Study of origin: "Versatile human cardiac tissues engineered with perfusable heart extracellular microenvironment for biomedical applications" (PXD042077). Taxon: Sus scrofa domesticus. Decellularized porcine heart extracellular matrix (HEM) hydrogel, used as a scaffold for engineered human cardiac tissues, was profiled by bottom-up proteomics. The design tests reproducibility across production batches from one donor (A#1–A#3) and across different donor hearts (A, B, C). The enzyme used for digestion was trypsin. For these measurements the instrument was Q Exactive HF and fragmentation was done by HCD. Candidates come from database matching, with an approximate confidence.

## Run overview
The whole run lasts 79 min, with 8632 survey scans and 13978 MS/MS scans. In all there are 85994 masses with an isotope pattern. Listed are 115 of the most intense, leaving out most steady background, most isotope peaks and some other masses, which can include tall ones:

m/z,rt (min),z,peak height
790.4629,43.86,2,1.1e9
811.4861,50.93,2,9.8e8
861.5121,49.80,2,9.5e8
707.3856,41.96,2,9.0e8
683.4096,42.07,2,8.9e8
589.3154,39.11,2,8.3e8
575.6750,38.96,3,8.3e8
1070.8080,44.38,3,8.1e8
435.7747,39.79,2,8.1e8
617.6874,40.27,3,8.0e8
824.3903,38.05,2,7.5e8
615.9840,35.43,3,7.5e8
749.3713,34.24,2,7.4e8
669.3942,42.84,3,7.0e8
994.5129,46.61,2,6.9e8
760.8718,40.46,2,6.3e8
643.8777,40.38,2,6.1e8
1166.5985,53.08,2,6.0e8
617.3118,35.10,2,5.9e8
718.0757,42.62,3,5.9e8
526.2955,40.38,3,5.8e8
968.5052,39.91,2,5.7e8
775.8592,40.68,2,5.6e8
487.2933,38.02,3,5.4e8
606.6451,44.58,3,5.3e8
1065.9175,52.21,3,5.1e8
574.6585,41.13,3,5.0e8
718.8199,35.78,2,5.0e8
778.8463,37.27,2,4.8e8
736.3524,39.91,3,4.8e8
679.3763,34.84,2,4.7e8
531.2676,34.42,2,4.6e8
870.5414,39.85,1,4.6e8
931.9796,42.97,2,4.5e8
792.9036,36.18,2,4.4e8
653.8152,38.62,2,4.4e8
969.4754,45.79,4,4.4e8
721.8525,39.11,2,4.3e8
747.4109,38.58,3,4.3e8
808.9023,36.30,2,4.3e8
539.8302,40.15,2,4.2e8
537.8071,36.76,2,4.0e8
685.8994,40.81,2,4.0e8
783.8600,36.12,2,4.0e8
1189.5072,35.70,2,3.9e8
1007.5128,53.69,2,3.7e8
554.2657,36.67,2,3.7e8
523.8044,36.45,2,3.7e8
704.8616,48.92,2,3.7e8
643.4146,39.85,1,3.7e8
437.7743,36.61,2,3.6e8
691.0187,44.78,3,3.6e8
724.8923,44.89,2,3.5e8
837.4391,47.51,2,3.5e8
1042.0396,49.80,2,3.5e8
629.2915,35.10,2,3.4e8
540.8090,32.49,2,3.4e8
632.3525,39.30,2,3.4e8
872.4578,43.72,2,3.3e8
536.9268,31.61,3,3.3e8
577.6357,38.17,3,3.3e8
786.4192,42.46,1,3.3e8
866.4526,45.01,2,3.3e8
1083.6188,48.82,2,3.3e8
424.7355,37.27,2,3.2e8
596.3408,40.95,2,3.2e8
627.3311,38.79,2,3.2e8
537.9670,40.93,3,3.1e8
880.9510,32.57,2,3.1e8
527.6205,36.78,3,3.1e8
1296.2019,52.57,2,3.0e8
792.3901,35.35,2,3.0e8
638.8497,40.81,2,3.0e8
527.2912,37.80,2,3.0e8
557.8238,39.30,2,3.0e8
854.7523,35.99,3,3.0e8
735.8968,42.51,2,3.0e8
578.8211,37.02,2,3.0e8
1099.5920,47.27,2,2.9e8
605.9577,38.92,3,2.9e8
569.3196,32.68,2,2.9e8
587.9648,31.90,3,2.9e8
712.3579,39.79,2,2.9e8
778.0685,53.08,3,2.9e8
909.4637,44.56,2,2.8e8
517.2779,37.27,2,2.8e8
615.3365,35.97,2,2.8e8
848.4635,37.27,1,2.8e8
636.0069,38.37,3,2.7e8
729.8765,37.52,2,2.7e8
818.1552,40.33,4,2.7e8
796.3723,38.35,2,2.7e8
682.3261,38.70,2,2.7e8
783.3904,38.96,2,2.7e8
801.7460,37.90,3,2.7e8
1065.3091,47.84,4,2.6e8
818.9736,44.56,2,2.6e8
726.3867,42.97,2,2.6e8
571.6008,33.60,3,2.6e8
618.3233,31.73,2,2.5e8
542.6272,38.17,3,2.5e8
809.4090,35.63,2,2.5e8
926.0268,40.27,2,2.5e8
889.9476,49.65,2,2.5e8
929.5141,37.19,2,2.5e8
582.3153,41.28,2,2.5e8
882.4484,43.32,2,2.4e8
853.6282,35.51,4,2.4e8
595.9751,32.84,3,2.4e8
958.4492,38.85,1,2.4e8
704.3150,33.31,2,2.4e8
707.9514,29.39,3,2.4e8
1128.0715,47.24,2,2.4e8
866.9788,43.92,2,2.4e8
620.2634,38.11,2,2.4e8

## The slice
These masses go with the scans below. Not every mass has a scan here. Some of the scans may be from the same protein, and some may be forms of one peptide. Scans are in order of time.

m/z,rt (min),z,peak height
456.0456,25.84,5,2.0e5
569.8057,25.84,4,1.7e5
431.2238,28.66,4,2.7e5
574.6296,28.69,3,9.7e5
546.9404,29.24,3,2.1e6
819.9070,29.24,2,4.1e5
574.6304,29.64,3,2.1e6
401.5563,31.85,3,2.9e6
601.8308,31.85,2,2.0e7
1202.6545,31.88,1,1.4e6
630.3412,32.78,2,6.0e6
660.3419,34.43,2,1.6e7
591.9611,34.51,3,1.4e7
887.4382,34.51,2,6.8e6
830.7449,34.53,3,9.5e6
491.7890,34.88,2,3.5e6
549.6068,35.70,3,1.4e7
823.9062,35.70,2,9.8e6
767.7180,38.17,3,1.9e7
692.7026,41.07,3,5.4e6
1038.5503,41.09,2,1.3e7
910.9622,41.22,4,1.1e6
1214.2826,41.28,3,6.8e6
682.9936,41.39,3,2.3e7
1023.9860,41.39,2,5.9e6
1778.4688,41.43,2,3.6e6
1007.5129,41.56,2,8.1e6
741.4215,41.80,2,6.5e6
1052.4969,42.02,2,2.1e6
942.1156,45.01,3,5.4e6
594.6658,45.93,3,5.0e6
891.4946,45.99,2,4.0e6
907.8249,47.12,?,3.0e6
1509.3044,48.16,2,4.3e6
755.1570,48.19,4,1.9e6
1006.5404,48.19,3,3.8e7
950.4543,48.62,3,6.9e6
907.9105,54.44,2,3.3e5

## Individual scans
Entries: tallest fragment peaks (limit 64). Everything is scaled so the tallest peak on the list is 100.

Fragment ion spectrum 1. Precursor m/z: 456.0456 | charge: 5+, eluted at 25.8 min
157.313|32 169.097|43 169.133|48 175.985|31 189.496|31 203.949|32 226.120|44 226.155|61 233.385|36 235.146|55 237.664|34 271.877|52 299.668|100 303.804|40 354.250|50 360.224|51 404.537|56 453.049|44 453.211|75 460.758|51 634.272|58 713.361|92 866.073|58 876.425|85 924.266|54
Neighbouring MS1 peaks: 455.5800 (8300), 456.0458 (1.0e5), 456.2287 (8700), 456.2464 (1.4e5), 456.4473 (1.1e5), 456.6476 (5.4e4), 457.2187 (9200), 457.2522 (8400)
Top candidate: APPKKPDNKEPVVYDTHVNK
Certainty: probable
Source protein: Titin (A0A8D0P1X1)
Peak assignments: y5(2+) 299.67 | y6 713.36 | y7 876.43 | int(DTHV) 453.21 | y3 360.22 | int(PKK) 354.25 | b2 169.10

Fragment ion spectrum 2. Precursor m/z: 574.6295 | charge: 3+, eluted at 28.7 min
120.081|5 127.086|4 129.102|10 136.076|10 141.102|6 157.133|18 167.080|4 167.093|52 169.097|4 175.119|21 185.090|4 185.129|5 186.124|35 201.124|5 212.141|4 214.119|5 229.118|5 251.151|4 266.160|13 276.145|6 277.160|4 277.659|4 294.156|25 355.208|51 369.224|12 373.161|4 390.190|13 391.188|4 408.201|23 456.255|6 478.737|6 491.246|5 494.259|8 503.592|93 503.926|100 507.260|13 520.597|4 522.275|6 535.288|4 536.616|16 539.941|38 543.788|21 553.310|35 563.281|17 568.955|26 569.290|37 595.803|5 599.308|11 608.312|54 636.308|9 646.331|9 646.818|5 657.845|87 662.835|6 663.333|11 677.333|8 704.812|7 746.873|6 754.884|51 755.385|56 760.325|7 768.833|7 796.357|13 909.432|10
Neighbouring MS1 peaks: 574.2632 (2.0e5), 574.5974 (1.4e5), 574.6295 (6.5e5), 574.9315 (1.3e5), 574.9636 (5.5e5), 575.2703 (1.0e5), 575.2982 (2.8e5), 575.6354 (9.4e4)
Top candidate: NVH(+57.02)VEVYDRPSPPR
Certainty: probable
Source protein: Titin (A0A8D0P1X1)
Peak assignments: y12(3+) iso1 503.93 | y12(3+) 503.59 | y11(2+) 657.85 | y12(2+) iso1 755.39 | y10(2+) 608.31 | y12(2+) 754.88 | y6(2+) 355.21 | precursor-NH3(3+) iso1 569.29 | y5 553.31 | a2 186.12 | precursor-NH3(3+) 568.96 | int(VH(+57.02)) 294.16 | b3 408.20 | y1 175.12 | y9(2+) 543.79 | y13(3+) 536.62 | int(VH(+57.02)-CO) 266.16 | b3-H2O 390.19 | b4 507.26 | y3 369.22 | y10-H2O(2+) 599.31 | Y immonium 136.08 | b5 636.31 | b11(2+) 677.33 | y8(2+) 494.26 | y4 456.26 | int(VE-CO) 201.12 | b2 214.12 | int(VE) 229.12 | y5(2+) 277.16 | int(PS-H2O) 167.08 | int(PS) 185.09

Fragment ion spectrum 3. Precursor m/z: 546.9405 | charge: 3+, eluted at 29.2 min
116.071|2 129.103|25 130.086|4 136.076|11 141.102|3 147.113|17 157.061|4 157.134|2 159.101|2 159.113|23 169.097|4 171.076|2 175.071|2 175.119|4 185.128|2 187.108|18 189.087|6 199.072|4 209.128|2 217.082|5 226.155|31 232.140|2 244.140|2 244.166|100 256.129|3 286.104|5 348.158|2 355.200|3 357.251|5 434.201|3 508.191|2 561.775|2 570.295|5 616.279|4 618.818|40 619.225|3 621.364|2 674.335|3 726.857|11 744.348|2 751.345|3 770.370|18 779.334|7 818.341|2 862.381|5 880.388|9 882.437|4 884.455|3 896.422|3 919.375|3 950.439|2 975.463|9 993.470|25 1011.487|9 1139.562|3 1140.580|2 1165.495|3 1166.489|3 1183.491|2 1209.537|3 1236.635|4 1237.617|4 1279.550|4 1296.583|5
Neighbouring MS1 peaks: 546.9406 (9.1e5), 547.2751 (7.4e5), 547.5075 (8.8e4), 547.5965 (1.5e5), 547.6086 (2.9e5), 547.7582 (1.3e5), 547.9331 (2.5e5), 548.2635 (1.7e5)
Top candidate: VSSEPKEC(+57.02)TYTIPK
Certainty: secure
Source protein: Titin (A0A8D0P1X1)
Peak assignments: y2 244.17 | y10(2+) 618.82 | y2-H2O 226.16 | y1-H2O 129.10 | y8-H2O 993.47 | a2 159.11 | y13(2+) 770.37 | b2 187.11 | y1 147.11 | y12(2+) 726.86 | Y immonium 136.08 | y8 1011.49 | int(SE-CO) 189.09 | int(SE) 217.08 | y9(2+) 570.30 | y3 357.25 | y7 882.44 | y1-NH3 130.09 | y10 1236.64 | int(SE-H2O) 199.07 | int(SS-H2O) 157.06 | int(PKEC(+57.02)T) 616.28 | b2-H2O 169.10 | y9 1139.56 | int(EPK) 355.20 | b3-H2O 256.13 | y11-H2O(2+) 674.34 | y5 621.36 | int(SS) 175.07 | y9-NH3(2+) 561.78

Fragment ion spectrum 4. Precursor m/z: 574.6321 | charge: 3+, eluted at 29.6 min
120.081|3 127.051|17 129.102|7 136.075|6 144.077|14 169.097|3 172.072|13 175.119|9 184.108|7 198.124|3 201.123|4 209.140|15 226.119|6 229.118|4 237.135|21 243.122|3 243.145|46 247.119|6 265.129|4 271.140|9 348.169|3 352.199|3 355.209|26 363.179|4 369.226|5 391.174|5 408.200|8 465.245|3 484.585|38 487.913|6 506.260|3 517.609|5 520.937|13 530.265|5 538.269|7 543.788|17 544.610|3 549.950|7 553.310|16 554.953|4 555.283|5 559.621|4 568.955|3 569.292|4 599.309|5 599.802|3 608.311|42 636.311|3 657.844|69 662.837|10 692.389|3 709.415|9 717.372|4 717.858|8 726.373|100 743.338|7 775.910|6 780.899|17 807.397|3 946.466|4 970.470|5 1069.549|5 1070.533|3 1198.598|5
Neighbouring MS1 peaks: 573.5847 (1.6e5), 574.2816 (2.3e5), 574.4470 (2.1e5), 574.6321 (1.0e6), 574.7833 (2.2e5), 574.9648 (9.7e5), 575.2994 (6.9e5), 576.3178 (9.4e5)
Same precursor as scan 2. A modification may sit on another residue here, which would move the fragments between the two sites. Shared peaks include scan 2's b5, y1, y3, y5, y6(2+), y9(2+), y10(2+) and y11(2+).
Top candidate: (+57.02)-NVHVEVYDRPSPPR
Certainty: probable
Source protein: Titin (A0A8D0P1X1)
Peak assignments: y12(2+) 726.37 | y11(2+) 657.84 | a2 243.15 | y10(2+) 608.31 | y12(3+) 484.59 | y6(2+) 355.21 | int(VH) 237.14 | y9(2+) 543.79 | y5 553.31 | int(VH-CO) 209.14 | a1 144.08 | b1 172.07 | y1 175.12 | b2 271.14 | y6 709.42 | y12-NH3(2+) 717.86 | b3 408.20 | Y immonium 136.08 | y13(2+) 775.91 | y3 369.23 | y8-NH3 970.47 | y10-H2O(2+) 599.31 | b3-NH3 391.17 | y9-NH3 1069.55 | y13(3+) 517.61 | int(VE-CO) 201.12 | b6-H2O 717.37 | int(VE) 229.12 | precursor-NH3(3+) iso1 569.29 | b5 636.31 | y6-NH3 692.39 | y3-NH3 352.20 | precursor-NH3(3+) 568.96 | y10-NH3(2+) 599.80 | int(VHVE) 465.25

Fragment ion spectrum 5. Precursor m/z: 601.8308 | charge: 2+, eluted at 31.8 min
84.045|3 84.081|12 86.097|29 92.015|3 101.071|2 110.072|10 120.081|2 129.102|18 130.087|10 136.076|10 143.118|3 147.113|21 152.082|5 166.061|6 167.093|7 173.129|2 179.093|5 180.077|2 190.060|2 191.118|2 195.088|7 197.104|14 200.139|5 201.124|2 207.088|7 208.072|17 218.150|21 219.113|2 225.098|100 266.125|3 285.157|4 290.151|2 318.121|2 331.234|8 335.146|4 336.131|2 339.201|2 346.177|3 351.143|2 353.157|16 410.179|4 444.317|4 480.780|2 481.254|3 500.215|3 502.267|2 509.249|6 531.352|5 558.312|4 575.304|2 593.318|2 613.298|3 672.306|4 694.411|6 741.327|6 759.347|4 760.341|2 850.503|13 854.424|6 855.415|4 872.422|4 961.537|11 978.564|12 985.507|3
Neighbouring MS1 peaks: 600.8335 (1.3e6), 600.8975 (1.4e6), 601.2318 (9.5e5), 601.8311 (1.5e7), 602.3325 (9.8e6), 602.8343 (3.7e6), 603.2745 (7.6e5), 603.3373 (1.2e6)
Top candidate: SHQGVYSLLAK
Certainty: secure
Source protein: Titin (A0A8D0P1X1)
Peak assignments: b2 225.10 | L/I immonium 86.10 | y1 147.11 | y2 218.15 | y1-H2O 129.10 | b3 353.16 | a2 197.10 | y8 850.50 | y9 978.56 | K-NH3 immonium 84.08 | y9-NH3 961.54 | H immonium 110.07 | y1-NH3 130.09 | Y immonium 136.08 | y3 331.23 | b2-H2O 207.09 | y6 694.41 | b8-H2O 854.42 | b7-H2O 741.33 | b5 509.25 | y5 531.35 | y2-H2O 200.14 | b3-H2O 335.15 | b6 672.31 | y10(2+) 558.31 | b7 759.35 | y4 444.32 | b8 872.42 | int(QGV) 285.16 | b4 410.18 | b9 985.51 | int(HQ) 266.13 | Q-NH3 immonium 84.05 | a5 481.25 | y9-H2O(2+) 480.78 | b3-NH3 336.13 | precursor-NH3(2+) 593.32 | y6-NH3(2+) 339.20 | y2-NH3 201.12 | Q immonium 101.07

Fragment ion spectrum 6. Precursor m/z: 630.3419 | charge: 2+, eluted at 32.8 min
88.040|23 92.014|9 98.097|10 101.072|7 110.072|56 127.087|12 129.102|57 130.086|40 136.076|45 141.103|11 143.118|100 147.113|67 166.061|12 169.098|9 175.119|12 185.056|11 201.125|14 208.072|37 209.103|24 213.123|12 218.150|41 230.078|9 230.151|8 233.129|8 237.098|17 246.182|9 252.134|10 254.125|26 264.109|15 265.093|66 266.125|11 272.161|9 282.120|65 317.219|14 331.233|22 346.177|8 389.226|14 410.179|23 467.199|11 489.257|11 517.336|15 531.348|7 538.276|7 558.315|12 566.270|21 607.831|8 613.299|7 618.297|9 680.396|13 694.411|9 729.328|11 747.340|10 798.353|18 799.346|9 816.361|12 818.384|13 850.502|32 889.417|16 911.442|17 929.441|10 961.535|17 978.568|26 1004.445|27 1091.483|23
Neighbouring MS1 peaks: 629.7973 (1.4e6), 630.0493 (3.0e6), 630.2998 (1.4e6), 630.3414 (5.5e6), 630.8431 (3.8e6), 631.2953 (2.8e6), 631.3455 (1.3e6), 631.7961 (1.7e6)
Compared with scan 5, the neutral mass is about 57.02 Da heavier. Shared peaks include scan 5's y1, y2, y3, y5, y6, y8, y9 and y10(2+). Moved by the same mass: that scan's b2 to 282.12, b3 to 410.18, b4 to 467.20, b5 to 566.27, b6 to 729.33.
Top candidate: (+57.02)-SHQGVYSLLAK
Certainty: favoured
Other contenders: SH(+57.02)QGVYSLLAK (outside chance)
Localization is not certain.
Source protein: Titin (A0A8D0P1X1), if the peptide is right
Peak assignments (first sequence): y1 147.11 | b2 282.12 | y1-H2O 129.10 | H immonium 110.07 | Y immonium 136.08 | y2 218.15 | y1-NH3 130.09 | y8 850.50 | a2 254.13 | y9 978.57 | b3 410.18 | y3 331.23 | b5 566.27 | b7-H2O 798.35 | y9-NH3 961.54 | b8-H2O 911.44 | b2-H2O 264.11 | y2-NH3 201.13 | b7 816.36 | y10(2+) 558.32 | int(HQ) 266.13 | b4 467.20 | b6 729.33 | b8 929.44 | y6 694.41 | b7-NH3 799.35 | y5 531.35 | a5 538.28 | Q immonium 101.07

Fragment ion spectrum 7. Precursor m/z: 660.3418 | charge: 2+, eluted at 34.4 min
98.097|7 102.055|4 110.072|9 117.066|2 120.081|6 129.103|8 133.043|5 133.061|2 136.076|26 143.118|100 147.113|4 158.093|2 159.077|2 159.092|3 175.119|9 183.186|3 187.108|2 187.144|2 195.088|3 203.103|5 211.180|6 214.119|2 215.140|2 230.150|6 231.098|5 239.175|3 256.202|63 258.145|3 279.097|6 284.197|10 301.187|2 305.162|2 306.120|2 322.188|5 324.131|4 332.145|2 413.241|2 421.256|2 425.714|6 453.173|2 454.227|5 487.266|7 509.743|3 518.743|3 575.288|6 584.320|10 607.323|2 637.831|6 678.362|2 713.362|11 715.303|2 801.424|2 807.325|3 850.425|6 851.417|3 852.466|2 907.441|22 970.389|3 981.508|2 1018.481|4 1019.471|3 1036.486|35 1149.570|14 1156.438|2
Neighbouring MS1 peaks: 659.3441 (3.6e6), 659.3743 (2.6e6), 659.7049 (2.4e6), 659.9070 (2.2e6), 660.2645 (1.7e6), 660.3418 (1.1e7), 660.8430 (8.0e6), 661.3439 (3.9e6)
Top candidate: (+57.02)-LLEGHEYVFR
Certainty: favoured
Source protein: Titin (A0A8D0P1X1), if the peptide is right
Peak assignments: a1 143.12 | a2 256.20 | y8 1036.49 | Y immonium 136.08 | y7 907.44 | y9 1149.57 | y5 713.36 | y4 584.32 | b2 284.20 | y1 175.12 | H immonium 110.07 | y9(2+) 575.29 | y6 850.43 | y6(2+) 425.71 | F immonium 120.08 | y7(2+) 454.23 | y2 322.19 | int(EGH) 324.13 | y8-H2O 1018.48 | E immonium 102.06 | y8-H2O(2+) 509.74 | y8(2+) 518.74 | int(GH) 195.09 | y3 421.26 | b3 413.24 | int(EGH-H2O) 306.12 | y2-NH3 305.16 | int(EGHE) 453.17 | y1-NH3 158.09 | b5 607.32

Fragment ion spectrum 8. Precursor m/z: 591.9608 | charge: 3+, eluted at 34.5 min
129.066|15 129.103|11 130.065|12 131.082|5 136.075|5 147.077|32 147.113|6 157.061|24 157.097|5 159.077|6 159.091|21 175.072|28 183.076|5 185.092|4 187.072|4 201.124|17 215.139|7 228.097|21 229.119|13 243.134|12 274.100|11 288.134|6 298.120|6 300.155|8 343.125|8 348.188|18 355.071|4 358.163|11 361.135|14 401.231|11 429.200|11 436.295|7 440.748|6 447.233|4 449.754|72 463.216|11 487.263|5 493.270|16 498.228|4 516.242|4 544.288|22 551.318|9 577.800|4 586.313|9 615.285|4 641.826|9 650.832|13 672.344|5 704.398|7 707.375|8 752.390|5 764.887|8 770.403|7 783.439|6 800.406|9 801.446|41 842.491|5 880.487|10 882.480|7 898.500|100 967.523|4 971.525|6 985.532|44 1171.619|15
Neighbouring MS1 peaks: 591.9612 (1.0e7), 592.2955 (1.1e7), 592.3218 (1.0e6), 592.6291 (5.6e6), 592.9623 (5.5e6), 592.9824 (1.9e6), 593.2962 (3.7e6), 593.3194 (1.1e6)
Top candidate: SSADLEWSPPLKDGGSK
Certainty: secure
Source protein: Titin (A0A8D0P1X1)
Peak assignments: y9 898.50 | y9(2+) 449.75 | y10 985.53 | y8 801.45 | a2 147.08 | b2 175.07 | b2-H2O 157.06 | W immonium 159.09 | b3-H2O 228.10 | y4 348.19 | int(DL-CO) 201.12 | y10(2+) 493.27 | y11 1171.62 | b4 361.14 | int(DL) 229.12 | y12(2+) 650.83 | int(LE) 243.13 | int(ADLE) 429.20 | int(DLE) 358.16 | y8(2+) 401.23 | y5 463.22 | y1-H2O 129.10 | y9-H2O 880.49 | int(PPLKD) 551.32 | y11(2+) 586.31 | y12-H2O(2+) 641.83 | y15(2+) 800.41 | y14(2+) 764.89 | int(ADL) 300.16 | b4-H2O 343.13 | y13(2+) 707.38 | int(PPLK) 436.30 | y7 704.40 | int(LE-CO) 215.14 | y9-H2O(2+) 440.75 | y1 147.11 | int(SA) 159.08 | y8-H2O 783.44 | int(SA-CO) 131.08 | int(SP-CO) 157.10 | y11-NH3(2+) 577.80 | int(LEWS) 516.24 | y10-H2O 967.52 | int(SP) 185.09 | int(AD) 187.07

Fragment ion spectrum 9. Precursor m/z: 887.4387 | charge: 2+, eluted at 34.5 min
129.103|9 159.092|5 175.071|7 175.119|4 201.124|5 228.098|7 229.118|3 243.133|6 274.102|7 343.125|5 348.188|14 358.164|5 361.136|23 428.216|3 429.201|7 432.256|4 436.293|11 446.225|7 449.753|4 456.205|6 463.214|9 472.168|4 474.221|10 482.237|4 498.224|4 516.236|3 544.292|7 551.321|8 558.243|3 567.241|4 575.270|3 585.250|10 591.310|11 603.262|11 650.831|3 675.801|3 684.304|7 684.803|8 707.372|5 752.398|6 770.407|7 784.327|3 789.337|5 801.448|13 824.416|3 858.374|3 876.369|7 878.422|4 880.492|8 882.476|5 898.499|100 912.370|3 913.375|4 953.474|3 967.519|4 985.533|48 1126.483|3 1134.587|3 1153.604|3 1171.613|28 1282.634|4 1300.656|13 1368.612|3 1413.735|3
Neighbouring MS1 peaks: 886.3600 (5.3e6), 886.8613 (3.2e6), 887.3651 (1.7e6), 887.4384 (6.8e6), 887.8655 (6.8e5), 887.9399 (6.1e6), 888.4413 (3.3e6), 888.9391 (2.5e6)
The same neutral mass as scan 8, in a different charge state and at about the same time. Recurring here: that scan's y5, y8, y9, y9(2+), y10, y11, y12(2+) and y13(2+).
Top candidate: SSADLEWSPPLKDGGSK
Certainty: secure
Source protein: Titin (A0A8D0P1X1)
Peak assignments: y9 898.50 | y10 985.53 | y11 1171.61 | b4 361.14 | y4 348.19 | y12 1300.66 | y8 801.45 | b6 603.26 | int(PPLK) 436.29 | y6 591.31 | b5 474.22 | b6-H2O 585.25 | y5 463.21 | y1-H2O 129.10 | y9-H2O 880.49 | int(PPLKD) 551.32 | b3-H2O 228.10 | int(SAD) 274.10 | b2 175.07 | int(ADLE) 429.20 | a5 446.23 | b8 876.37 | int(LE) 243.13 | b5-H2O 456.21 | int(DL-CO) 201.12 | y13(2+) 707.37 | b7 789.34 | b4-H2O 343.13 | int(DLE) 358.16 | W immonium 159.09 | y10-H2O 967.52 | y9(2+) 449.75 | y12-H2O 1282.63 | int(DL) 229.12 | y12(2+) 650.83 | a6 575.27 | y11-H2O 1153.60 | y13 1413.74

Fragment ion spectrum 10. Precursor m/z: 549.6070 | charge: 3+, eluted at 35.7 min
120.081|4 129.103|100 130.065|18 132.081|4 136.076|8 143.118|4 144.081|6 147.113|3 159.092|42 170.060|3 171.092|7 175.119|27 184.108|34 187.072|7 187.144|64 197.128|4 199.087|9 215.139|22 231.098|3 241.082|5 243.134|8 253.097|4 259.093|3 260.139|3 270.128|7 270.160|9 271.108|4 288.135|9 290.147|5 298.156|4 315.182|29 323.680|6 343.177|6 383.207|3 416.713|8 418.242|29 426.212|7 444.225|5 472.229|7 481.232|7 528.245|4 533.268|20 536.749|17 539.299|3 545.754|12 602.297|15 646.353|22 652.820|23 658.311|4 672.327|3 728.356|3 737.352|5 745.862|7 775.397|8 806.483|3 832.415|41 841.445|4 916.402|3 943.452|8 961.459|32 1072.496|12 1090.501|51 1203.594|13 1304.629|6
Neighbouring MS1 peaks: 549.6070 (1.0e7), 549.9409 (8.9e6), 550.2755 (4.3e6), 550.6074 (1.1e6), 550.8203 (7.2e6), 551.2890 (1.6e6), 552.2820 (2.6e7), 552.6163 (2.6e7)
Top candidate: (+57.02)-VWTIEEGELDKDR
Certainty: probable
Source protein: Titin (A0A8D0P1X1)
Peak assignments: a1 129.10 | int(TI-CO) 187.14 | y9 1090.50 | W immonium 159.09 | y7 832.42 | y8 961.46 | y3 418.24 | a2 315.18 | y1 175.12 | y11(2+) 652.82 | y5 646.35 | int(TI) 215.14 | y4 533.27 | y9-H2O(2+) 536.75 | y10(2+) 602.30 | y10 1203.59 | y9(2+) 545.75 | y9-H2O 1072.50 | int(WT) 288.14 | y7(2+) 416.71 | y8-H2O 943.45 | int(IE) 243.13 | y6 775.40 | y8(2+) 481.23 | y8-H2O(2+) 472.23 | int(EG) 187.07 | y12(2+) 745.86 | b3-H2O 426.21 | b2 343.18 | y5(2+) 323.68 | y11 1304.63 | int(EE-H2O) 241.08 | y12-NH3(2+) 737.35 | b3 444.23 | y2 290.15 | int(TI-H2O) 197.13 | int(WT-CO) 260.14 | b4-H2O 539.30 | int(EE-CO) 231.10 | int(EE) 259.09

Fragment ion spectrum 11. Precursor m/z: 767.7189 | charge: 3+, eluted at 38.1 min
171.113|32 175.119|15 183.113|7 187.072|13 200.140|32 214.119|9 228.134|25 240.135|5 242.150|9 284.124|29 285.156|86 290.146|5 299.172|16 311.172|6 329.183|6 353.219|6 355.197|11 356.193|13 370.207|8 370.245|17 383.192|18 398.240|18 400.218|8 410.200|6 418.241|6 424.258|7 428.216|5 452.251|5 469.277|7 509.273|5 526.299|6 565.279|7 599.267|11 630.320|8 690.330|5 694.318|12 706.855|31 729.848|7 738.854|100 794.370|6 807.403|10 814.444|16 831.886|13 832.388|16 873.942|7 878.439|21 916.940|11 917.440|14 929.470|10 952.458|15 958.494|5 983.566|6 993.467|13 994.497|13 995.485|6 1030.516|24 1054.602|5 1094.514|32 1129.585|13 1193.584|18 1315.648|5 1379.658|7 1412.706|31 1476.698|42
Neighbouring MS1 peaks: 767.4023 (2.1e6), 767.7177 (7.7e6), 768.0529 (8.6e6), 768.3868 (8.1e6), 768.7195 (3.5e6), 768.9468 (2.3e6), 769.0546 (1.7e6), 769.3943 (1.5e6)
Top candidate: AVNIAGIGEPGEVTDAIEM(+15.99)KDR
Certainty: secure
Source protein: Titin (A0A8D0P1X1)
Peak assignments: y13(2+) 738.85 | b3 285.16 | y13 1476.70 | b2 171.11 | y9 1094.51 | int(NI-CO) 200.14 | y13-CH4SO(2+) 706.86 | y13-CH4SO 1412.71 | int(GEP) 284.12 | int(NI) 228.13 | y9-CH4SO 1030.52 | y7 878.44 | int(PGEV) 383.19 | b4 398.24 | y10 1193.58 | a4 370.25 | int(NIA) 299.17 | y15(2+) iso1 832.39 | y7-CH4SO 814.44 | y1 175.12 | y18(2+) 952.46 | y17(2+) iso1 917.44 | y15(2+) 831.89 | int(NIAG) 356.19 | int(GE) 187.07 | y8 993.47 | y10-CH4SO 1129.59 | y5 694.32 | y17(2+) 916.94 | int(PGEVTD) 599.27 | y6 807.40 | y8-CH4SO 929.47 | int(VN) 214.12 | int(IAG) 242.15 | y5-CH4SO 630.32 | b5 469.28 | y13-H2O(2+) 729.85 | y4 565.28 | y12 1379.66 | b6 526.30 | y14-H2O(2+) 794.37 | y3 418.24 | b5-NH3 452.25 | y12(2+) 690.33 | b6-NH3 509.27 | y2 290.15 | y12-CH4SO 1315.65

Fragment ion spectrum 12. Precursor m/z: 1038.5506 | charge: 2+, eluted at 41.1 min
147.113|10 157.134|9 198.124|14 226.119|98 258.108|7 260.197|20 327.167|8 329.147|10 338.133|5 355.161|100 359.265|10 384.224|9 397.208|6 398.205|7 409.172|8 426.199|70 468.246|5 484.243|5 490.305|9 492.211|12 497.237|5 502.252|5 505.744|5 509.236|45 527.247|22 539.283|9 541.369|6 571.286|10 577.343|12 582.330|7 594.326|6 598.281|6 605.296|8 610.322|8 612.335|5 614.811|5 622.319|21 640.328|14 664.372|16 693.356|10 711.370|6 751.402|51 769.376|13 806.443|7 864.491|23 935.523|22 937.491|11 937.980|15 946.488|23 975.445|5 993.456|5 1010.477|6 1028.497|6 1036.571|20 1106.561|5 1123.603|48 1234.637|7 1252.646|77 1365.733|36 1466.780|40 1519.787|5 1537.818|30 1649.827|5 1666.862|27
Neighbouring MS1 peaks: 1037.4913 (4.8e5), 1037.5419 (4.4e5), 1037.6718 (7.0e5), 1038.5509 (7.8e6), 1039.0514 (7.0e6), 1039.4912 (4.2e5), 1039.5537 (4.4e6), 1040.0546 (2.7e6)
Top candidate: ALPQEATIESTAISSSMVIK
Certainty: secure
Source protein: Titin (A0A8D0P1X1)
Peak assignments: int(PQE) 355.16 | int(PQ) 226.12 | y12 1252.65 | int(PQEA) 426.20 | y7 751.40 | y11 1123.60 | y14 1466.78 | y13 1365.73 | y15 1537.82 | y16 1666.86 | y18(2+) 946.49 | y8 864.49 | y9 935.52 | int(PQEAT) 527.25 | y2 260.20 | y10 1036.57 | y6 664.37 | y18-NH3(2+) 937.98 | int(PQ-CO) 198.12 | int(PQEATI) 640.33 | y5 577.34 | y18-H2O(2+) 937.49 | y3 359.27 | b7-H2O 693.36 | int(QEA) 329.15 | y1 147.11 | b5 539.28 | y4 490.31 | a2 157.13 | b6 610.32 | y12-H2O 1234.64 | int(QE) 258.11 | b8-H2O 806.44 | a6 582.33 | b7 711.37 | y16-NH3 1649.83 | int(LPQE) 468.25

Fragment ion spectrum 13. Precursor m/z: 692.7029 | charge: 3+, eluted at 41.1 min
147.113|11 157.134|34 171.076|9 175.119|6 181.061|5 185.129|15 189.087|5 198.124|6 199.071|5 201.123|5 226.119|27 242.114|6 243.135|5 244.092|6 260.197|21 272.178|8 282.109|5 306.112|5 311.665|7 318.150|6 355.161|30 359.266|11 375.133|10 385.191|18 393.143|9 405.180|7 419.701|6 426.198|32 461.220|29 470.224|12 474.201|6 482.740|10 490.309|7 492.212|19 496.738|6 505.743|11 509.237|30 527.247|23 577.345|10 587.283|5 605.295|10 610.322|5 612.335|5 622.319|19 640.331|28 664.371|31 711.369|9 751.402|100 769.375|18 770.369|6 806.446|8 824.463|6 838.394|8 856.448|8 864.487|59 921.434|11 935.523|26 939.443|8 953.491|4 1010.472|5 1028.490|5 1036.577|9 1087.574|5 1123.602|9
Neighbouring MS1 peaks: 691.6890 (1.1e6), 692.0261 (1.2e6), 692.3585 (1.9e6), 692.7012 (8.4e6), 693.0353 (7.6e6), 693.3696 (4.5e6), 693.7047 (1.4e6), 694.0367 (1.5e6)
The same neutral mass as scan 12, in a different charge state and at about the same time. Shared peaks include that scan's y4, y5, y6, y7, y8, y9, y10 and y11.
Top candidate: ALPQEATIESTAISSSMVIK
Certainty: secure
Source protein: Titin (A0A8D0P1X1)
Peak assignments: y7 751.40 | y8 864.49 | a2 157.13 | int(PQEA) 426.20 | y6 664.37 | int(PQE) 355.16 | int(PQEATI) 640.33 | int(PQ) 226.12 | y9 935.52 | int(PQEAT) 527.25 | y2 260.20 | b2 185.13 | y1 147.11 | y3 359.27 | y5 577.35 | y11 1123.60 | int(SSSM) 393.14 | int(ST-H2O) 171.08 | b7 711.37 | y10 1036.58 | b8-H2O 806.45 | y4 490.31 | int(SSMV) 405.18 | int(PQ-CO) 198.12 | int(SMV) 318.15 | b6 610.32 | int(IE) 243.14 | int(IS) 201.12 | int(ST) 189.09 | int(SSM) 306.11 | b9 953.49

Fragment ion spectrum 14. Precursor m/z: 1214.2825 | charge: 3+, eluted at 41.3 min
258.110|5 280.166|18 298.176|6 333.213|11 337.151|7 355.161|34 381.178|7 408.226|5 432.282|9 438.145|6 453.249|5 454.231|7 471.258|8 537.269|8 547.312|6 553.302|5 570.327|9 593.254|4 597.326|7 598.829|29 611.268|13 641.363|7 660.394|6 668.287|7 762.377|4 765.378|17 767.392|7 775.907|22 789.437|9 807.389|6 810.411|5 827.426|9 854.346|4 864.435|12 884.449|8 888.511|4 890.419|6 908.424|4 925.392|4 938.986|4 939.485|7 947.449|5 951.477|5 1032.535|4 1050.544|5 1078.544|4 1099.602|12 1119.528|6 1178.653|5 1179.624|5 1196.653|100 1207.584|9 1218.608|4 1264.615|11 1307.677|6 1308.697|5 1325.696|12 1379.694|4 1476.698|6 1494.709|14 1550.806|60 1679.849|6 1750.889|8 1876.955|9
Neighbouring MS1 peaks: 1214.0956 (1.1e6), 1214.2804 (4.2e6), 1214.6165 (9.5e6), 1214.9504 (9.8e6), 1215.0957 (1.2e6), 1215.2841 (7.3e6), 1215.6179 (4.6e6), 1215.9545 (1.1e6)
Top candidate: VSAVNVAGEGPPGETEPVTVAEPQEPPNVELDVSVK
Certainty: secure
Source protein: Titin (A0A8D0P1X1)
Peak assignments: y11 1196.65 | y14 1550.81 | int(EPQ) 355.16 | y11(2+) 598.83 | y14(2+) 775.91 | int(PVT-H2O) 280.17 | b16 1494.71 | int(PPGETE) 611.27 | y10 1099.60 | y12 1325.70 | b14 1264.62 | y3 333.21 | b9 827.43 | y7 789.44 | b6 570.33 | y4 432.28 | b10 884.45 | int(PPNVE) 537.27 | y16 1750.89 | b5 471.26 | y14-NH3(2+) 767.39 | int(EGPP) 381.18 | int(PVTVAE) 597.33 | b7 641.36 | b5-NH3 454.23 | int(EPQ-H2O) 337.15 | y6 660.39 | y15 1679.85 | y12-H2O 1307.68 | int(PVT) 298.18 | b16-H2O 1476.70 | y5 547.31 | int(PPNV) 408.23 | int(QE) 258.11 | y11-NH3 1179.62 | y11-H2O 1178.65 | b6-NH3 553.30 | b5-H2O 453.25 | y8 888.51

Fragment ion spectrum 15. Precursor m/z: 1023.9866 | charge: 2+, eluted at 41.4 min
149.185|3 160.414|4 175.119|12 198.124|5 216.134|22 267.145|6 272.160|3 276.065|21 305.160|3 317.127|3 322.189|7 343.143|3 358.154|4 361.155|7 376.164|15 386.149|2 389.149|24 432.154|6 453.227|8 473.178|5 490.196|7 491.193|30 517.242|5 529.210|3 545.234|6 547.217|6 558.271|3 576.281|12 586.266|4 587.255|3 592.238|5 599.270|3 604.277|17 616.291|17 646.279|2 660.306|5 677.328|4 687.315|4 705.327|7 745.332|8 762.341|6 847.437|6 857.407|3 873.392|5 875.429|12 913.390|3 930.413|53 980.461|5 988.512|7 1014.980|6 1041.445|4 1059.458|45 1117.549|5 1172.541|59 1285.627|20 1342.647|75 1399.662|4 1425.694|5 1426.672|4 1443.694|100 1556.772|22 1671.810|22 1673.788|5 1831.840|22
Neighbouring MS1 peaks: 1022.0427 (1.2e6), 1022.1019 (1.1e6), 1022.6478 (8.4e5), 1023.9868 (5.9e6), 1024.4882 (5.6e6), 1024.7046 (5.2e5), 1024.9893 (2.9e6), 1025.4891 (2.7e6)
Top candidate: SKC(+57.02)DITGLLEGQEYMFR
Certainty: secure
Source protein: Titin (A0A8D0P1X1)
Peak assignments: y12 1443.69 | y11 1342.65 | y9 1172.54 | y7 930.41 | y8 1059.46 | b4 491.19 | int(C(+57.02)DI) 389.15 | y15 1831.84 | y14 1671.81 | b2 216.13 | y13 1556.77 | int(C(+57.02)D) 276.07 | y10 1285.63 | y4 616.29 | b5 604.28 | b3 376.16 | b8 875.43 | a5 576.28 | y1 175.12 | y5 745.33 | y3 453.23 | y2 322.19 | int(C(+57.02)DIT) 490.20 | b6 705.33 | b9 988.51 | b7 762.34 | precursor-H2O(2+) 1014.98 | a8 847.44 | y6 873.39 | b4-H2O 473.18 | b2-H2O 198.12 | int(KC(+57.02)DI) 517.24 | y12-H2O 1425.69 | b10 1117.55 | y16(2+) 980.46 | b3-H2O 358.15 | b6-H2O 687.32 | b5-H2O 586.27 | y12-NH3 1426.67 | y8-H2O 1041.45 | a6 677.33 | y2-NH3 305.16 | int(ITG) 272.16 | b5-NH3 587.26 | y4-NH3 599.27 | y7-NH3 913.39

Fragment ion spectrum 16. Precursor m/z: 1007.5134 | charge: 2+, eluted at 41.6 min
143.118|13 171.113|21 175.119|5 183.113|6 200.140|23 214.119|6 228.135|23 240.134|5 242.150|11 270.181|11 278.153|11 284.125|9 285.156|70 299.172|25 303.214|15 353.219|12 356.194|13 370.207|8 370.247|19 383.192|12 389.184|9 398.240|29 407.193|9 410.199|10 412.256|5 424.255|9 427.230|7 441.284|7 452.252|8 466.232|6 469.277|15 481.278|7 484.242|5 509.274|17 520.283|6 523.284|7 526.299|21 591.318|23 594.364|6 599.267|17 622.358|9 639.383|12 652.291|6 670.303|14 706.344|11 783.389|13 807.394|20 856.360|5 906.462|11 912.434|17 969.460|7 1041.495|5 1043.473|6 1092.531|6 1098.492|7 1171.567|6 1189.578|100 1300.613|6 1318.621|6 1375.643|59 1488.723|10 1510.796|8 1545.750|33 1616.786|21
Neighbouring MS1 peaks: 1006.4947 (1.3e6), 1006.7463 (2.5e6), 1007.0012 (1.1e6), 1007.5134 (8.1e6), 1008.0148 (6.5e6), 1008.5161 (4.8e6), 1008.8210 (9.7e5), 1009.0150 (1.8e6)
Compared with scan 11, the neutral mass is about 287.12 Da lighter. The peaks in common include scan 11's b2, b3, b4, b5 and b6. Moved by the same mass: that scan's y4 to 278.15 (y2 here), y5 to 407.19 (y3 here), y6 to 520.28 (y4 here), y7 to 591.32 (y5 here), y8 to 706.34 (y6 here).
Top candidate: AVNIAGIGEPGEVTDAIEMK
Certainty: secure
Source protein: Titin (A0A8D0P1X1)
Peak assignments: y11 1189.58 | b3 285.16 | y13 1375.64 | y15 1545.75 | b4 398.24 | int(NIA) 299.17 | int(NI) 228.14 | y5 591.32 | int(NI-CO) 200.14 | b6 526.30 | b2 171.11 | y16 1616.79 | y7 807.39 | a4 370.25 | b6-NH3 509.27 | int(PGEVTD) 599.27 | b5 469.28 | a2 143.12 | int(NIAG) 356.19 | int(PGEV) 383.19 | b7 639.38 | y8 906.46 | y6 706.34 | int(IAG) 242.15 | y2 278.15 | y14 1488.72 | int(GEP) 284.13 | b7-NH3 622.36 | y3-H2O 389.18 | y3 407.19 | b5-NH3 452.25 | a5 441.28 | int(VN) 214.12 | y11-H2O 1171.57 | y10 1092.53 | y12 1318.62 | y4 520.28 | y12-H2O 1300.61 | int(PGEVT) 484.24

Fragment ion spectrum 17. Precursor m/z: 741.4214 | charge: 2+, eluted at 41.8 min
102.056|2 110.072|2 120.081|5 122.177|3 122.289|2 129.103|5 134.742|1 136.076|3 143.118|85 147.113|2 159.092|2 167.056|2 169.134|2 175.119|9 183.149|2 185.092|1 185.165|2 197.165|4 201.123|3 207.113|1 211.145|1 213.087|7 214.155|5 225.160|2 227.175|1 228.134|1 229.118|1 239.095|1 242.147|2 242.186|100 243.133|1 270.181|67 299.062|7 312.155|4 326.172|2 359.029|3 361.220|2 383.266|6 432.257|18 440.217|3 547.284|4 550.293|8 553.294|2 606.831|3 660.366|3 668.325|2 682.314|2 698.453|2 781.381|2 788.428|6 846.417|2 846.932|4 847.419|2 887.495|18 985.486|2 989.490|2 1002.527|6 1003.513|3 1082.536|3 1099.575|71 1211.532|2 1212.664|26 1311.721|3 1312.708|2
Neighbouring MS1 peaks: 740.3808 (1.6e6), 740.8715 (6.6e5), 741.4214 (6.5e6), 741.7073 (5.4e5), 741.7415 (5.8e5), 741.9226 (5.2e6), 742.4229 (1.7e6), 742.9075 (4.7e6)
Top candidate: (+57.02)-IVLPDVQLDASVR
Certainty: probable
Source protein: Titin (A0A8D0P1X1)
Peak assignments: a2 242.19 | a1 143.12 | y10 1099.58 | b2 270.18 | y11 1212.66 | y8 887.50 | y4 432.26 | y1 175.12 | y10(2+) 550.29 | int(PD) 213.09 | y7 788.43 | b3 383.27 | y9 1002.53 | y5 547.28 | int(PDV) 312.16 | int(PDVQ) 440.22 | y12 1311.72 | y6 660.37 | y11(2+) 606.83 | int(LD-CO) 201.12 | int(LP-CO) 183.15 | int(PDVQLD) 668.33 | int(LPD) 326.17 | y3 361.22 | int(PD-CO) 185.09 | int(VQ) 228.13 | int(LD) 229.12 | int(LP) 211.15

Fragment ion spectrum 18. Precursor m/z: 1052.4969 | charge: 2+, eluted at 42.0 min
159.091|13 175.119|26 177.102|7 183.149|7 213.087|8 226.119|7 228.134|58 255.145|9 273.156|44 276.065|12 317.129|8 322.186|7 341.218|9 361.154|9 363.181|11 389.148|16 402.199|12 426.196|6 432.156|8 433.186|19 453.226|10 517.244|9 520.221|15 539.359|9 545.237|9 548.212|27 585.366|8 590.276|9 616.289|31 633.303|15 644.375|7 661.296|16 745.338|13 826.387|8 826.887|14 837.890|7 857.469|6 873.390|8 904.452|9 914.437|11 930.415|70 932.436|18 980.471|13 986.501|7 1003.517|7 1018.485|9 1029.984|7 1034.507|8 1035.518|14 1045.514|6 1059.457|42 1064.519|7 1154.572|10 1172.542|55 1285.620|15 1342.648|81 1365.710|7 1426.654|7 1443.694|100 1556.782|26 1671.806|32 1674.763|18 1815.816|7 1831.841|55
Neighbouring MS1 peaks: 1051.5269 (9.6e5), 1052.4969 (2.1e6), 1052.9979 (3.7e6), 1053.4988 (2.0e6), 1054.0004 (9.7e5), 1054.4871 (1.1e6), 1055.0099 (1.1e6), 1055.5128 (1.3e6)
Against scan 15, this peptide measures about 57.02 Da heavier. The peaks in common include that scan's y9, y10, y11, y12, y13, y14, y15 and y16(2+). Shifted by that mass: that scan's b2 to 273.16, b3 to 433.19, b4 to 548.21, b5 to 661.30.
Top candidate: (+57.02)-SKC(+57.02)DITGLLEGQEYMFR
Certainty: probable
Source protein: Titin (A0A8D0P1X1)
Peak assignments: y12 1443.69 | y11 1342.65 | y7 930.42 | y15 1831.84 | y9 1172.54 | b2 273.16 | y8 1059.46 | y14 1671.81 | y4 616.29 | b4 548.21 | y13 1556.78 | y1 175.12 | b3 433.19 | int(C(+57.02)DI) 389.15 | b5 661.30 | y10 1285.62 | a5 633.30 | a4 520.22 | b14(2+) iso1 826.89 | y16(2+) 980.47 | y5 745.34 | int(C(+57.02)D) 276.07 | b8-H2O 914.44 | y3 453.23 | int(KC(+57.02)DI) 517.24 | b2-H2O 255.15 | y6 873.39 | b14(2+) 826.39 | y12-NH3 1426.65 | y2 322.19

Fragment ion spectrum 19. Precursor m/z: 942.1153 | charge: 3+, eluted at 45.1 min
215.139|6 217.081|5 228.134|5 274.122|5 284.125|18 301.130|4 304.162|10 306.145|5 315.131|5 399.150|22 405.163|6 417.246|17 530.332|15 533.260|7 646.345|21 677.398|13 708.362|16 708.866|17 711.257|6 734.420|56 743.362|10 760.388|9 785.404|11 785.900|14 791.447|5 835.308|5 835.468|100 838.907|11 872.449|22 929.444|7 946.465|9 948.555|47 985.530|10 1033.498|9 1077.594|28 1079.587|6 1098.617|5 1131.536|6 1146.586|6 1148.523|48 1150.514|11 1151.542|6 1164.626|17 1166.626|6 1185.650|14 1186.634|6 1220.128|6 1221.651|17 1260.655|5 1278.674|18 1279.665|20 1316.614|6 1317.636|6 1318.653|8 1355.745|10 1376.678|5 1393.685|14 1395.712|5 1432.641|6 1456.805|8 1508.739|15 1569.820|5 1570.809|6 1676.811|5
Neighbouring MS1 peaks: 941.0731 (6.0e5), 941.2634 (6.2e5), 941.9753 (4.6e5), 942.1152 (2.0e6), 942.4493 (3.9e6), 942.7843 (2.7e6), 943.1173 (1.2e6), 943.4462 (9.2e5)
Top candidate: KMC(+57.02)LLNWSDPADDGGSEITGFIIER
Certainty: secure
Source protein: Titin (A0A8D0P1X1)
Peak assignments: y7 835.47 | y6 734.42 | b9 1148.52 | y8 948.56 | y9 1077.59 | int(DPAD) 399.15 | b5 646.35 | y12 1278.67 | int(DPA) 284.13 | y11 1221.65 | y3 417.25 | y10 1164.63 | y4 530.33 | y14 1508.74 | y13 1393.69 | y5 677.40 | y16(2+) 838.91 | b6-NH3 743.36 | y2 304.16 | b7 946.47 | b6 760.39 | b8 1033.50 | b4 533.26 | b7-NH3 929.44 | int(IT) 215.14 | int(MC(+57.02)L) 405.16 | b11 1316.61 | y12-H2O 1260.66 | int(TGF) 306.15 | int(SE) 217.08 | y16 1676.81 | int(LN) 228.13 | y13-NH3 1376.68 | int(C(+57.02)L) 274.12 | int(NW) 301.13
Probable co-eluting peptide: ADQLTGLSLLPLSEEAAR, charge 2, m/z 942.51; its peaks: b3 315.13 | y8 872.45 | y9 985.53 | y10 1098.62 | y11 1185.65 | y14 1456.81

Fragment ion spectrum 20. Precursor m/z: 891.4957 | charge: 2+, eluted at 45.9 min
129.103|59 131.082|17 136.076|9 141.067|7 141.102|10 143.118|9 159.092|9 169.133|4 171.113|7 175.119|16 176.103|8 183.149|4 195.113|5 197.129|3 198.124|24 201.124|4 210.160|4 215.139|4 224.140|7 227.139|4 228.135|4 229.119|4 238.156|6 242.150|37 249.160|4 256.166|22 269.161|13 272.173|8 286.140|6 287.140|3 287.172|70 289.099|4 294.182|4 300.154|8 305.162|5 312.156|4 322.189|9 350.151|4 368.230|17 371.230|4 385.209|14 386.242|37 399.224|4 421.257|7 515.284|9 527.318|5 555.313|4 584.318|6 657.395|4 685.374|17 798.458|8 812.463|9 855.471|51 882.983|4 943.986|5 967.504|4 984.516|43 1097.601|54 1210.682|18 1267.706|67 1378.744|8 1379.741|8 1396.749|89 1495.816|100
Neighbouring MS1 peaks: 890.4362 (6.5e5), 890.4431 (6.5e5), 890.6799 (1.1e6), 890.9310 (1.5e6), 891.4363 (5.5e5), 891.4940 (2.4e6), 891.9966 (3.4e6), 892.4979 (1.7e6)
Top candidate: (+57.02)-TKVEGLLEGLTYVFR
Certainty: probable
Source protein: Titin (A0A8D0P1X1)
Peak assignments: y13 1495.82 | y12 1396.75 | b2 287.17 | y11 1267.71 | y7 855.47 | y8 984.52 | b3 386.24 | y10 1210.68 | a1 131.08 | y5 685.37 | b3-H2O 368.23 | y1 175.12 | b2-H2O 269.16 | b4 515.28 | y2 322.19 | int(GL-CO) 143.12 | y14(2+) 812.46 | Y immonium 136.08 | int(EGL) 300.15 | y12-NH3 1379.74 | y12-H2O 1378.74 | y3 421.26 | int(GL) 171.11 | y4 584.32 | int(VEG) 286.14 | y2-NH3 305.16 | precursor-NH3(2+) 882.98 | b9-NH3 967.50 | int(VEGL) 399.22 | int(VE) 229.12 | int(LT) 215.14 | int(VE-CO) 201.12 | int(LT-H2O) 197.13

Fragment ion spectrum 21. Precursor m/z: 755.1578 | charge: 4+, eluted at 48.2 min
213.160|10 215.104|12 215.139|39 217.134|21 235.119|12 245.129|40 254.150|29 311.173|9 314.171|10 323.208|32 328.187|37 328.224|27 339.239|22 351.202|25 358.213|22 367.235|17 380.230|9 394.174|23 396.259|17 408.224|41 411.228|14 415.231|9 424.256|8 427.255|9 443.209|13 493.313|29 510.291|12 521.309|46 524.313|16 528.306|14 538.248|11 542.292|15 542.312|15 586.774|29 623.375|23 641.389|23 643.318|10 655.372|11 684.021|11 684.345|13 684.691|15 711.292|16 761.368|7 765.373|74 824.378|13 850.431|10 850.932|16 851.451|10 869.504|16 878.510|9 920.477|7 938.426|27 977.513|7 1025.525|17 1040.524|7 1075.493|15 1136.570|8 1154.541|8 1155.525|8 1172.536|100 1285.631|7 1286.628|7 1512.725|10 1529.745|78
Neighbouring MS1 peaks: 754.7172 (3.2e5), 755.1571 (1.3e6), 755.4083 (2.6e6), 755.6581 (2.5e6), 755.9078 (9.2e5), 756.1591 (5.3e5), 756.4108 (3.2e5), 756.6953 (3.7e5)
Top candidate: TIIVDVLDVPGPVGIPFLPHNLTTDSC(+57.02)K
Certainty: secure
Source protein: Titin (A0A8D0P1X1)
Peak assignments: y10 1172.54 | y13 1529.75 | y13(2+) 765.37 | int(PGPVGI) 521.31 | int(PGPVG) 408.22 | int(PF) 245.13 | b2 215.14 | int(IVD) 328.19 | int(VPG) 254.15 | y10(2+) 586.77 | b3 328.22 | y8 938.43 | int(VPGP) 351.20 | b6 641.39 | y3 394.17 | b6-H2O 623.38 | int(IPF) 358.21 | int(PF-CO) 217.13 | y19(2+) 1025.53 | int(PVGI) 367.24 | b8 869.50 | y15(2+) iso1 850.93 | b5-H2O 524.31 | y6 711.29 | y9 1075.49 | b5 542.31 | y7 824.38 | int(PH) 235.12 | int(VD) 215.10 | y19(3+) 684.02 | y9(2+) 538.25 | y15(2+) 850.43 | y13-NH3 1512.73 | int(VDV) 314.17 | int(IV) 213.16 | y11(2+) 643.32 | int(GPVG) 311.17 | int(IVDV) 427.26 | y10-NH3 1155.53 | y10-H2O 1154.54 | y11 iso1 1286.63 | y11 1285.63

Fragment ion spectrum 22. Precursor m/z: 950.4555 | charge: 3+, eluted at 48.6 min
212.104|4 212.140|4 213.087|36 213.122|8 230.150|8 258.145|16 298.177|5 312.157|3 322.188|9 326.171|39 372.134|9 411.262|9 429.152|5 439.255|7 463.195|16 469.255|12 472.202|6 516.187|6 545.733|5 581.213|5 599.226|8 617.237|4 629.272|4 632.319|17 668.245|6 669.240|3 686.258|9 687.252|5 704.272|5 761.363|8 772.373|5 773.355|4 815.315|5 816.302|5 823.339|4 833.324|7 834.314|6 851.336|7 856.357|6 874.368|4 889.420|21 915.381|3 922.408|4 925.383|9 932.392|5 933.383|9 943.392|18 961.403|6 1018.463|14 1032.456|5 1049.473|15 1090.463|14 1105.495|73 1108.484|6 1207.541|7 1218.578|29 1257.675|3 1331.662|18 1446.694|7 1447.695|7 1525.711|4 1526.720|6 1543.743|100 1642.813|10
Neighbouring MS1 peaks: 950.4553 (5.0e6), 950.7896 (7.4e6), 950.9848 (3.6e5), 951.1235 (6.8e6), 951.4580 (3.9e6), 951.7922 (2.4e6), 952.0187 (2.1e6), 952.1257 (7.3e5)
Top candidate: (+57.02)-VTPNC(+57.02)GSTSFVVPDLISEQEYFFR
Certainty: favoured
Source protein: Titin (A0A8D0P1X1), if the peptide is right
Peak assignments: y12 1543.74 | y8 1105.50 | int(PDL) 326.17 | int(PD) 213.09 | y9 1218.58 | y6 889.42 | b9-H2O 943.39 | y10 1331.66 | y4 632.32 | b2 258.15 | y7 1018.46 | b10-H2O 1090.46 | y3 469.26 | y13 1642.81 | y2 322.19 | int(PNC(+57.02)) 372.13 | a2 230.15 | y5 761.36 | y11 iso1 1447.70 | y11 1446.69 | int(PDLI) 439.26 | b11 1207.54 | int(PNC(+57.02)GS) 516.19 | y12-NH3 1526.72 | b9 961.40 | b8-H2O 856.36 | y12(2+) 772.37 | int(PNC(+57.02)G) 429.15 | b8 874.37 | b5 629.27 | int(PN) 212.10 | int(PNC(+57.02)GST) 617.24 | int(VPD) 312.16

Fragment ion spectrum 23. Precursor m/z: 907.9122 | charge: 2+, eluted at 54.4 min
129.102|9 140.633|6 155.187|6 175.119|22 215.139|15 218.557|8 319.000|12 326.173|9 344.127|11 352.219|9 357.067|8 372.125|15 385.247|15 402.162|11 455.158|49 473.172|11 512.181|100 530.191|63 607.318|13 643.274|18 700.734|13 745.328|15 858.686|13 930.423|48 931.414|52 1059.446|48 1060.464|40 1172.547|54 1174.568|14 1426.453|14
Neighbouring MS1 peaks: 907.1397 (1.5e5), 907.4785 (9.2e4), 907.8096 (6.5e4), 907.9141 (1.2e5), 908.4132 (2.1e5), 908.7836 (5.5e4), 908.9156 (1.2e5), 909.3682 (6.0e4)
Compared with scan 15, this peptide measures about 232.15 Da lighter. Recurring here: that scan's y1, y5, y7, y8 and y9. Shifted by that mass: scan 15's b5 to 372.13 (b3 here), b6 to 473.17 (b4 here), b7 to 530.19 (b5 here), b8 to 643.27 (b6 here).
Top candidate: C(+39.99)DITGLLEGQEYMFR
Certainty: favoured
Source protein: Titin (A0A8D0P1X1), if the peptide is right
Peak assignments: b5-H2O 512.18 | b5 530.19 | y9 1172.55 | b4-H2O 455.16 | y7 930.42 | y8 1059.45 | y1 175.12 | b6 643.27 | int(IT) 215.14 | b3 372.13 | int(ITGL) 385.25 | y5 745.33 | b4 473.17 | a3 344.13

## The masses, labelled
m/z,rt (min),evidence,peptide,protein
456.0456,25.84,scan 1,APPKKPDNKEPVVYDTHVNK,Titin (A0A8D0P1X1)
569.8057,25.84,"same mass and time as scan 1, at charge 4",APPKKPDNKEPVVYDTHVNK,Titin (A0A8D0P1X1)
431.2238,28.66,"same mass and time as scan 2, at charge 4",NVH(+57.02)VEVYDRPSPPR,Titin (A0A8D0P1X1)
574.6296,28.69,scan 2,NVH(+57.02)VEVYDRPSPPR,Titin (A0A8D0P1X1)
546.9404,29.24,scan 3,VSSEPKEC(+57.02)TYTIPK,Titin (A0A8D0P1X1)
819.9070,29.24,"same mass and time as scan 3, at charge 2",VSSEPKEC(+57.02)TYTIPK,Titin (A0A8D0P1X1)
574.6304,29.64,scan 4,(+57.02)-NVHVEVYDRPSPPR,Titin (A0A8D0P1X1)
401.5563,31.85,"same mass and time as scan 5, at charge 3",SHQGVYSLLAK,Titin (A0A8D0P1X1)
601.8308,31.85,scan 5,SHQGVYSLLAK,Titin (A0A8D0P1X1)
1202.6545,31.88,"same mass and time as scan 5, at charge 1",SHQGVYSLLAK,Titin (A0A8D0P1X1)
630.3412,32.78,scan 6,(+57.02)-SHQGVYSLLAK (uncertain),"Titin (A0A8D0P1X1), if the peptide is right"
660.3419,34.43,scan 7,(+57.02)-LLEGHEYVFR (uncertain),"Titin (A0A8D0P1X1), if the peptide is right"
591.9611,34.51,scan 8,SSADLEWSPPLKDGGSK,Titin (A0A8D0P1X1)
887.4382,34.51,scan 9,SSADLEWSPPLKDGGSK,Titin (A0A8D0P1X1)
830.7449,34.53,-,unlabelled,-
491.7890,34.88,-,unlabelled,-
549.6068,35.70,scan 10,(+57.02)-VWTIEEGELDKDR,Titin (A0A8D0P1X1)
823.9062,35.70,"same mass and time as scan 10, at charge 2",(+57.02)-VWTIEEGELDKDR,Titin (A0A8D0P1X1)
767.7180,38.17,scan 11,AVNIAGIGEPGEVTDAIEM(+15.99)KDR,Titin (A0A8D0P1X1)
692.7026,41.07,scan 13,ALPQEATIESTAISSSMVIK,Titin (A0A8D0P1X1)
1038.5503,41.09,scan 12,ALPQEATIESTAISSSMVIK,Titin (A0A8D0P1X1)
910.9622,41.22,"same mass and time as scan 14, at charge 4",VSAVNVAGEGPPGETEPVTVAEPQEPPNVELDVSVK,Titin (A0A8D0P1X1)
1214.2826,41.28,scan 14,VSAVNVAGEGPPGETEPVTVAEPQEPPNVELDVSVK,Titin (A0A8D0P1X1)
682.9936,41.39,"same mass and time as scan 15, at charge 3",SKC(+57.02)DITGLLEGQEYMFR,Titin (A0A8D0P1X1)
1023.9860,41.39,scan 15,SKC(+57.02)DITGLLEGQEYMFR,Titin (A0A8D0P1X1)
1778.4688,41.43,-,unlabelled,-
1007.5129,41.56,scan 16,AVNIAGIGEPGEVTDAIEMK,Titin (A0A8D0P1X1)
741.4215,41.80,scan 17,(+57.02)-IVLPDVQLDASVR,Titin (A0A8D0P1X1)
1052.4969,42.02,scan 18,(+57.02)-SKC(+57.02)DITGLLEGQEYMFR,Titin (A0A8D0P1X1)
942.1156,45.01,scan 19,KMC(+57.02)LLNWSDPADDGGSEITGFIIER,Titin (A0A8D0P1X1)
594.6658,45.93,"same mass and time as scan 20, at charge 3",(+57.02)-TKVEGLLEGLTYVFR,Titin (A0A8D0P1X1)
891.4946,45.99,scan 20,(+57.02)-TKVEGLLEGLTYVFR,Titin (A0A8D0P1X1)
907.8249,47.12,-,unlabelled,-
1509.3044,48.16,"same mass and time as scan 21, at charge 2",TIIVDVLDVPGPVGIPFLPHNLTTDSC(+57.02)K,Titin (A0A8D0P1X1)
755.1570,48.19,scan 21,TIIVDVLDVPGPVGIPFLPHNLTTDSC(+57.02)K,Titin (A0A8D0P1X1)
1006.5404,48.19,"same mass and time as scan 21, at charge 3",TIIVDVLDVPGPVGIPFLPHNLTTDSC(+57.02)K,Titin (A0A8D0P1X1)
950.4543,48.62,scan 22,(+57.02)-VTPNC(+57.02)GSTSFVVPDLISEQEYFFR (uncertain),"Titin (A0A8D0P1X1), if the peptide is right"
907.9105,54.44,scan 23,C(+39.99)DITGLLEGQEYMFR (uncertain),"Titin (A0A8D0P1X1), if the peptide is right"

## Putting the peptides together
- Scans 1, 2, 3, 4, 5, 8, 9, 10, 11, 12, 13, 14, 15, 16, 17, 18, 19, 20 and 21: 15 peptides of Titin (A0A8D0P1X1). These scans cover residues 8569-8583, 8684-8719, 8745-8757, 8819-8843, 8860-8876, 9097-9110, 9761-9780, 9875-9888, 10043-10059, 10105-10139, 10172-10191, 10196-10206 and 10215-10242 of its 27034 residues. Scans 6, 7, 22 and 23 may belong here too.